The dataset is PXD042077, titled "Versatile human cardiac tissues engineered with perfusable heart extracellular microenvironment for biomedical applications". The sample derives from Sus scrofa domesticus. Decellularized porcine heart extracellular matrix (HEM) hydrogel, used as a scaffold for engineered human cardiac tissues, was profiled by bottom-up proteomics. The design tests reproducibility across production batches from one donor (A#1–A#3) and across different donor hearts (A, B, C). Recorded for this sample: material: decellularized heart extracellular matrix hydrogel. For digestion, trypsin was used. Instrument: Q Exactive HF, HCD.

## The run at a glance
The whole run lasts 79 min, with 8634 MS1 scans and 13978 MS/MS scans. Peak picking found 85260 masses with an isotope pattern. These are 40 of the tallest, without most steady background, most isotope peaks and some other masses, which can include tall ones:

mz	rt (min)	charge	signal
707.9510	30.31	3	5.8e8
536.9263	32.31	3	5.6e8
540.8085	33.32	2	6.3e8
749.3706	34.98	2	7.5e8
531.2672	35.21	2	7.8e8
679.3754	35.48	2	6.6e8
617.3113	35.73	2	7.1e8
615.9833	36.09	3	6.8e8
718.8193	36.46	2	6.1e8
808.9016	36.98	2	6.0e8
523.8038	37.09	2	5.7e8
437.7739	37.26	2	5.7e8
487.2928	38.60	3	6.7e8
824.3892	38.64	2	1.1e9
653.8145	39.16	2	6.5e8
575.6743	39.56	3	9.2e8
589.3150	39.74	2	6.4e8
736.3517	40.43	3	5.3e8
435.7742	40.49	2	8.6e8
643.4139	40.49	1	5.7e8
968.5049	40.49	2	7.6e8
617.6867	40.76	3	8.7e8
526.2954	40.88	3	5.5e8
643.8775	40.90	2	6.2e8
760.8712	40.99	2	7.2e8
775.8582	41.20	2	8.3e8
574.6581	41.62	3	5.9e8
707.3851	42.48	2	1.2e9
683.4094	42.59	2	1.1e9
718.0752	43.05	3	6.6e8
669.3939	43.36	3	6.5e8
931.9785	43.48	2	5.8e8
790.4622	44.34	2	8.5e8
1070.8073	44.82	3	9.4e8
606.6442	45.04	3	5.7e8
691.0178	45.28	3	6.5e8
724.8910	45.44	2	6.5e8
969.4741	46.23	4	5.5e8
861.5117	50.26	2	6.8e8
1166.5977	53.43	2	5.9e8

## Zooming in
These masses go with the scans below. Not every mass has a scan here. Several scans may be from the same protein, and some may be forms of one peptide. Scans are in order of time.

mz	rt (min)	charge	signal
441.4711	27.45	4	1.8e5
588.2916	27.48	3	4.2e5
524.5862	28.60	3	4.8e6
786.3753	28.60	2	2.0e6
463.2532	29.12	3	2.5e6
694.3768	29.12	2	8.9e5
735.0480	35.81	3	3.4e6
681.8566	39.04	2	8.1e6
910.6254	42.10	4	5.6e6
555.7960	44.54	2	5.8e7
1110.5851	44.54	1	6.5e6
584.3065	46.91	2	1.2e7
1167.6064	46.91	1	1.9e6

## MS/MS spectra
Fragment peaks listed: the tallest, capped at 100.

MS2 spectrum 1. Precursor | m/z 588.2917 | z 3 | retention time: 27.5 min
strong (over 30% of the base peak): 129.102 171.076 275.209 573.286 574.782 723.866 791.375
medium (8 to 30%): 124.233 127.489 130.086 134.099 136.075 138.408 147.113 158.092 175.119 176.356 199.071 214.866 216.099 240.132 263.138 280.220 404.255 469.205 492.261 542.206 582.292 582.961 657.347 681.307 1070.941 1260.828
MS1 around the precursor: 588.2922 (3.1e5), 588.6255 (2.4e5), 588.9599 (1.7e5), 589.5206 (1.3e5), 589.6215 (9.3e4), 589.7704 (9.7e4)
Proposed peptide: QSTSTLHQEEAFEKK
Posterior probability: 90%
What each peak is: y1-H2O+ = 129.102, y1-NH3+ = 130.086, y1+ = 147.113, b2-NH3+ = 199.071, b2+ = 216.099, y2+ = 275.209, y3+ = 404.255, y9++ = 573.286, prec-H2O+++ = 582.292, y12++ = 723.866

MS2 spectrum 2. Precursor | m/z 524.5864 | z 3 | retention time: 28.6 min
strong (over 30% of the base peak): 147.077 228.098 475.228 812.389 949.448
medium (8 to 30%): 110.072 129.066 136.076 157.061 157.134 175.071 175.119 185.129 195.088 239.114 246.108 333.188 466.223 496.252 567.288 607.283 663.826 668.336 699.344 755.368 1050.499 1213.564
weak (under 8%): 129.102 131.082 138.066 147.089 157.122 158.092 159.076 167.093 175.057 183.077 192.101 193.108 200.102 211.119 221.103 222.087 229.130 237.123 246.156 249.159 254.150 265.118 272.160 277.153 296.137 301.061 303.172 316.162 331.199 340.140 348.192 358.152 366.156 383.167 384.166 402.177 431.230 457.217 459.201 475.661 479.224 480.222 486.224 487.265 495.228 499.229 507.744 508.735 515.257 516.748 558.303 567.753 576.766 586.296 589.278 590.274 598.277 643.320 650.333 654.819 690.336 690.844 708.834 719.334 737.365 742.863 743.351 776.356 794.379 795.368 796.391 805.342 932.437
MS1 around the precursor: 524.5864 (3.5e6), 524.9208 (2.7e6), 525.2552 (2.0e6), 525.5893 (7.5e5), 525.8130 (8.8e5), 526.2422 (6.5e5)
Proposed peptide: SSAIYTHGSTAYSAR
Posterior probability: 99%
What each peak is: imm H = 110.072, int(SA-CO) = 131.082, imm Y = 136.076, a2+ = 147.077, b2-H2O+ = 157.061, int(AI-CO) = 157.134, y1-NH3+ = 158.092, int(SA) = 159.076, int(HG-CO) = 167.093, b2+ = 175.071, y1+ = 175.119, int(AI) = 185.129, int(HG) = 195.088, int(TH-CO) = 211.119, int(TH-H2O) = 221.103, b3-H2O+ = 228.098, y2-NH3+ = 229.130, int(YT-CO) = 237.123, int(TH) = 239.114, b3+ = 246.108, y2+ = 246.156, int(IY-CO) = 249.159, int(SAI-H2O) = 254.150, int(YT) = 265.118, int(SAI) = 272.160, int(IY) = 277.153, int(THG) = 296.137, y3-NH3+ = 316.162, y3+ = 333.188, int(AIY) = 348.192, int(THGS) = 383.167, int(YTH-H2O) = 384.166, int(YTH) = 402.177, int(YTHG) = 459.201, y9-H2O++ = 466.223, y9++ = 475.228, y4-NH3+ = 479.224, y4+ = 496.252, y10-H2O++ = 516.748, y5+ = 567.288, y11-H2O++ = 598.277, y11++ = 607.283, y12-H2O++ = 654.819, y12++ = 663.826, y6+ = 668.336, y13-H2O++ = 690.336, y13++ = 699.344, y14++ = 742.863, y7+ = 755.368, y8-H2O+ = 794.379, y8-NH3+ = 795.368, y8+ = 812.389, y9+ = 949.448, y10+ = 1050.499, y11+ = 1213.564

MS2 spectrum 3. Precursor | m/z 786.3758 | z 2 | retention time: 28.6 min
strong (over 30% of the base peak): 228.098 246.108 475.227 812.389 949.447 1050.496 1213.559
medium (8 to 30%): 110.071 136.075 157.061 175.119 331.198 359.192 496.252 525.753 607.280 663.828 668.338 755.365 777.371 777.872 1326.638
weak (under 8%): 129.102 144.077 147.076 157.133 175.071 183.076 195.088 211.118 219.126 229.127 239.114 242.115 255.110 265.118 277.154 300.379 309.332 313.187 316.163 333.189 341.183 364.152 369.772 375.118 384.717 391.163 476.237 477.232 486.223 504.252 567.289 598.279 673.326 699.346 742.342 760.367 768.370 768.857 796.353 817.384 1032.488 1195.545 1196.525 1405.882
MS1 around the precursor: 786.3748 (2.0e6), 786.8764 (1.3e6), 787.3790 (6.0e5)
Same neutral mass as scan 2, in a different charge state and at about the same time. Shared peaks include scan 2's y8+, y9+, y9++, y10+, y11+, y11++, y12++ and y13++.
Proposed peptide: SSAIYTHGSTAYSAR
Posterior probability: 99%
What each peak is: imm H = 110.071, imm Y = 136.075, a2+ = 147.076, b2-H2O+ = 157.061, b2+ = 175.071, y1+ = 175.119, int(HG) = 195.088, int(TH-CO) = 211.118, b3-H2O+ = 228.098, y2-NH3+ = 229.127, int(TH) = 239.114, b3+ = 246.108, int(YT) = 265.118, int(IY) = 277.154, y3-NH3+ = 316.163, a4+ = 331.198, y3+ = 333.189, b4-H2O+ = 341.183, b4+ = 359.192, y9++ = 475.227, y4+ = 496.252, b5-H2O+ = 504.252, y10++ = 525.753, y5+ = 567.289, y11-H2O++ = 598.279, y11++ = 607.280, y12++ = 663.828, y6+ = 668.338, y13++ = 699.346, b7-H2O+ = 742.342, y7+ = 755.365, b7+ = 760.367, prec-H2O++ = 777.371, prec-NH3++ = 777.872, y8+ = 812.389, b8+ = 817.384, y9+ = 949.447, y10-H2O+ = 1032.488, y10+ = 1050.496, y11-H2O+ = 1195.545, y11-NH3+ = 1196.525, y11+ = 1213.559, y12+ = 1326.638

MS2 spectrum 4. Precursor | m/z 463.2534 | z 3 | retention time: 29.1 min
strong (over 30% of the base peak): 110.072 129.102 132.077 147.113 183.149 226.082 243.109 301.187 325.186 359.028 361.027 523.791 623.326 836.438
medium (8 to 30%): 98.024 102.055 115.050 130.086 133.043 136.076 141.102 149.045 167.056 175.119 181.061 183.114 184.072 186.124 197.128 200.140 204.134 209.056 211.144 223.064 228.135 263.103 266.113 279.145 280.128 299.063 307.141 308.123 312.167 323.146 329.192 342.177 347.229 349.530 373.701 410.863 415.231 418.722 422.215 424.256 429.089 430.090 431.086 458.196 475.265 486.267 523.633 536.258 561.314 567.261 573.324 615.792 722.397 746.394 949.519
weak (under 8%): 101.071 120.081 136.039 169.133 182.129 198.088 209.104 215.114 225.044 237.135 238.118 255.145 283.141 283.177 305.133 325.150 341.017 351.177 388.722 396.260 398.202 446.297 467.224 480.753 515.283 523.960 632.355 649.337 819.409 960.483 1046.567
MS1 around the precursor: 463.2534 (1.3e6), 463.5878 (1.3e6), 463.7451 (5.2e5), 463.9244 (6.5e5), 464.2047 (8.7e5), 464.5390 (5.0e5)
Proposed peptide: NQVPINVHANPGK
Posterior probability: 99%
What each peak is: imm Q = 101.071, imm H = 110.072, y1-H2O+ = 129.102, y1-NH3+ = 130.086, y1+ = 147.113, y2-H2O+ = 186.124, y2+ = 204.134, a2+ = 215.114, b2-NH3+ = 226.082, b2+ = 243.109, int(ANP) = 283.141, y3-H2O+ = 283.177, y3+ = 301.187, y6++ = 312.167, int(HAN) = 323.146, b3-NH3+ = 325.150, int(QVP) = 325.186, b3+ = 342.177, y10+++ = 349.530, int(NVH) = 351.177, y4-NH3+ = 398.202, y4+ = 415.231, y8++ = 418.722, int(NVHA) = 422.215, int(VPIN) = 424.256, y9++ = 475.265, y5+ = 486.267, y10-NH3++ = 515.283, y10++ = 523.791, int(PINVH) = 561.314, y11++ = 573.324, y6+ = 623.326, int(PINVHA) = 632.355, b6-NH3+ = 649.337, y7+ = 722.397, y8-NH3+ = 819.409, y8+ = 836.438, y9+ = 949.519, y10+ = 1046.567

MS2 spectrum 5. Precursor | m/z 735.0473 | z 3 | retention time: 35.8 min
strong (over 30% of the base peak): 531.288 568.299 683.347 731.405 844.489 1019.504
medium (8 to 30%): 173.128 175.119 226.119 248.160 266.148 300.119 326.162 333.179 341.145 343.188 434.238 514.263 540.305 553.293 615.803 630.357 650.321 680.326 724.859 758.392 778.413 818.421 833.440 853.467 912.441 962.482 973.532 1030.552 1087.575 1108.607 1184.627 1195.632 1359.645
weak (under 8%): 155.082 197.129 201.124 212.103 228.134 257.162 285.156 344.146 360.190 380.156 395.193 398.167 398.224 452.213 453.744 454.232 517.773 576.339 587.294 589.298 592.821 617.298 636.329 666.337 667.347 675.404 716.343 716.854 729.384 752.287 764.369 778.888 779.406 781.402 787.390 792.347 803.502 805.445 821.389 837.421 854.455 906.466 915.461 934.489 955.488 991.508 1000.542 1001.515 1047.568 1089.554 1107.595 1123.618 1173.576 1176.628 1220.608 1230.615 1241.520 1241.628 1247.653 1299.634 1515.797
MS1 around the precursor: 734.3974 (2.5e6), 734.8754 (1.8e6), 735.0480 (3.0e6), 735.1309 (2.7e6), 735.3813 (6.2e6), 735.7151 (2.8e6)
Proposed peptide: WRPQPPAEGPGGELTVPGTTR
Posterior probability: 99%
What each peak is: int(GP) = 155.082, int(TV-CO) = 173.128, y1+ = 175.119, int(VP) = 197.129, int(TV) = 201.124, int(GPG) = 212.103, int(PQ) = 226.119, y5++ = 266.148, b2-NH3+ = 326.162, b5++ = 333.179, int(EGPG) = 341.145, b2+ = 343.188, y3-NH3+ = 360.190, int(PPAE) = 395.193, y4+ = 434.238, int(PPAEG) = 452.213, int(PGGEL) = 454.232, y5-NH3+ = 514.263, y5+ = 531.288, a4+ = 540.305, b4+ = 568.299, b11++ = 587.294, y12++ = 592.821, b12++ = 615.803, y6+ = 630.357, b13++ = 680.326, y7+ = 731.405, b15++ = 787.390, a7+ = 805.445, y17++ = 818.421, b7+ = 833.440, y8+ = 844.489, a8+ = 934.489, b19-H2O++ = 955.488, b8+ = 962.482, y9+ = 973.532, a9+ = 991.508, b9+ = 1019.504, y10+ = 1030.552, y11+ = 1087.575, b11+ = 1173.576, y12+ = 1184.627, b13+ = 1359.645

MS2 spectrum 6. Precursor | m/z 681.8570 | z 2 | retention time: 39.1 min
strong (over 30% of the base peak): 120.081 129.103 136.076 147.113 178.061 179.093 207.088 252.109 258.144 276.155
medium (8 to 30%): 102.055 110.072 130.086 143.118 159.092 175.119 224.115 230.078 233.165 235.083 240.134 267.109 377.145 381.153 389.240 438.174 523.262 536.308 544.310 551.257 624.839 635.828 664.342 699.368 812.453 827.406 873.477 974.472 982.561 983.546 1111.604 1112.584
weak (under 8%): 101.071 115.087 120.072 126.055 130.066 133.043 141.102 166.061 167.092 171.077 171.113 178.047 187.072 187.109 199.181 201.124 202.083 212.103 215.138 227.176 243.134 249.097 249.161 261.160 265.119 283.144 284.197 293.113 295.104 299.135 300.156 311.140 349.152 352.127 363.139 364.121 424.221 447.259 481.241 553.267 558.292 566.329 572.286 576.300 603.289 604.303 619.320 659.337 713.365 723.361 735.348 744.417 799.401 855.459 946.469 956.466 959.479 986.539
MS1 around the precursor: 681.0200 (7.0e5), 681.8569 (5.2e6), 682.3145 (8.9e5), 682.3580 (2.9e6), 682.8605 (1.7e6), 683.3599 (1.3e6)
Proposed peptide: (+57.02)-GHEGILYFIEK
Posterior probability: 80%
Close rivals: GH(+57.02)EGILYFIEK (10%)
What each peak is, taking the likeliest candidate: imm E = 102.055, imm H = 110.072, imm F = 120.081, y1-H2O+ = 129.103, y1-NH3+ = 130.086, imm Y = 136.076, int(GI-CO) = 143.118, y1+ = 147.113, int(GI) = 171.113, int(EG) = 187.072, int(IL-CO) = 199.181, int(IE-CO) = 215.138, a2+ = 224.115, int(IL) = 227.176, int(FI-CO) = 233.165, int(IE) = 243.134, int(HE-H2O) = 249.097, b2+ = 252.109, y2-H2O+ = 258.144, int(FI) = 261.160, int(HE) = 267.109, y2+ = 276.155, int(YF-CO) = 283.144, int(GIL) = 284.197, int(EGI) = 300.156, int(YF) = 311.140, b3-H2O+ = 363.139, b3+ = 381.153, y3+ = 389.240, int(LYF) = 424.221, b4+ = 438.174, int(GILY) = 447.259, a5+ = 523.262, y4+ = 536.308, b5+ = 551.257, int(YFIE) = 553.267, y10++ = 624.839, b6+ = 664.342, y5+ = 699.368, y6+ = 812.453, b7+ = 827.406, b8-H2O+ = 956.466, b8+ = 974.472, y8+ = 982.561, y9+ = 1111.604

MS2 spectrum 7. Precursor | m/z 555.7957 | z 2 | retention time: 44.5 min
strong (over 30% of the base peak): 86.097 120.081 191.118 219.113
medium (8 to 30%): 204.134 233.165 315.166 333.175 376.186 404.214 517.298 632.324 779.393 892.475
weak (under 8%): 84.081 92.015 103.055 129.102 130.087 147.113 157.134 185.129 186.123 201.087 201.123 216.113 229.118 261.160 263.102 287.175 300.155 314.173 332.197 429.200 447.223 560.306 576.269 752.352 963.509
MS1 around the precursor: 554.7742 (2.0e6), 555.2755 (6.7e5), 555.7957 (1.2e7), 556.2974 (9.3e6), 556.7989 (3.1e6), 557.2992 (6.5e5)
Proposed peptide: FALFDLAEGK
Posterior probability: 99%
What each peak is: imm K-NH3 = 84.081, imm L/I = 86.097, imm F = 120.081, y1-H2O+ = 129.102, y1-NH3+ = 130.087, y1+ = 147.113, int(AL-CO) = 157.134, int(AL) = 185.129, y2-H2O+ = 186.123, a2+ = 191.118, int(AE) = 201.087, int(DL-CO) = 201.123, y2+ = 204.134, b2+ = 219.113, int(DL) = 229.118, int(LF-CO) = 233.165, int(LF) = 261.160, int(FD) = 263.102, int(DLA) = 300.155, int(LAE) = 314.173, y3-H2O+ = 315.166, b3+ = 332.197, y3+ = 333.175, int(LFD) = 376.186, y4+ = 404.214, int(DLAE) = 429.200, int(ALFD) = 447.223, y5+ = 517.298, y6+ = 632.324, y7+ = 779.393, y8+ = 892.475, y9+ = 963.509

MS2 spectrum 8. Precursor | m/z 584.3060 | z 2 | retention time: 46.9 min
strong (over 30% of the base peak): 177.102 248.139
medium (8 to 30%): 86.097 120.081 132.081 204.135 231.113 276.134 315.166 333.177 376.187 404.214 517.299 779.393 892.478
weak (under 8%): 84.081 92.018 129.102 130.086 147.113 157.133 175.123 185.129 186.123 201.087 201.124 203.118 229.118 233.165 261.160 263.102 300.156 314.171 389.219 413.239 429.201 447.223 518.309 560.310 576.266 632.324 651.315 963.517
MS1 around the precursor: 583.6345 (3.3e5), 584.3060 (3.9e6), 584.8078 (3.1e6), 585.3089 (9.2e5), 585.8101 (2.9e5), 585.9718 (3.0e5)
Relative to scan 7, this peptide measures about 57.02 Da heavier. Recurring here: scan 7's y2+, y3+, y4+, y5+, y6+, y7+, y8+ and y9+. Shifted by that mass: scan 7's b2+ to 276.134, b3+ to 389.219.
Proposed peptide: (+57.02)-FALFDLAEGK
Posterior probability: 85%
What each peak is: imm K-NH3 = 84.081, imm L/I = 86.097, imm F = 120.081, y1-H2O+ = 129.102, y1-NH3+ = 130.086, y1+ = 147.113, int(AL-CO) = 157.133, a1+ = 177.102, int(AL) = 185.129, y2-H2O+ = 186.123, int(AE) = 201.087, int(DL-CO) = 201.124, y2+ = 204.135, int(DL) = 229.118, int(LF-CO) = 233.165, a2+ = 248.139, int(LF) = 261.160, int(FD) = 263.102, b2+ = 276.134, int(DLA) = 300.156, int(LAE) = 314.171, y3-H2O+ = 315.166, y3+ = 333.177, int(LFD) = 376.187, b3+ = 389.219, y4+ = 404.214, int(DLAE) = 429.201, int(ALFD) = 447.223, y5+ = 517.299, y6+ = 632.324, b5+ = 651.315, y7+ = 779.393, y8+ = 892.478, y9+ = 963.517

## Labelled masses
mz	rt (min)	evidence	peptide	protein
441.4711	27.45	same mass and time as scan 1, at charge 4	QSTSTLHQEEAFEKK	MYOM1
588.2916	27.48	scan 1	QSTSTLHQEEAFEKK	MYOM1
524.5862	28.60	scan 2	SSAIYTHGSTAYSAR	MYOM1
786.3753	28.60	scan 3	SSAIYTHGSTAYSAR	MYOM1
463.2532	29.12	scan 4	NQVPINVHANPGK	MYOM1
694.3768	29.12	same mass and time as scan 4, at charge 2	NQVPINVHANPGK	MYOM1
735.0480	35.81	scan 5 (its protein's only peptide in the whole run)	WRPQPPAEGPGGELTVPGTTR	Tenascin-X (A0A8D1Y3U0) (rests on one peptide)
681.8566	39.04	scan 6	(+57.02)-GHEGILYFIEK (site uncertain)	MYOM1
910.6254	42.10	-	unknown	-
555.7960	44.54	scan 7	FALFDLAEGK	MYOM1
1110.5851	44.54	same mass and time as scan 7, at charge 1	FALFDLAEGK	MYOM1
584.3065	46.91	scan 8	(+57.02)-FALFDLAEGK	MYOM1
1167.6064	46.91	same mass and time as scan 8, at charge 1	(+57.02)-FALFDLAEGK	MYOM1

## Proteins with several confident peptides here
- Scans 1, 2, 3, 4, 6, 7 and 8: 5 peptides of Myomesin-1 (MYOM1, A0A480KXA1). These scans cover residues 36-50, 193-207, 281-293, 633-643 and 665-674 of its 1656 residues.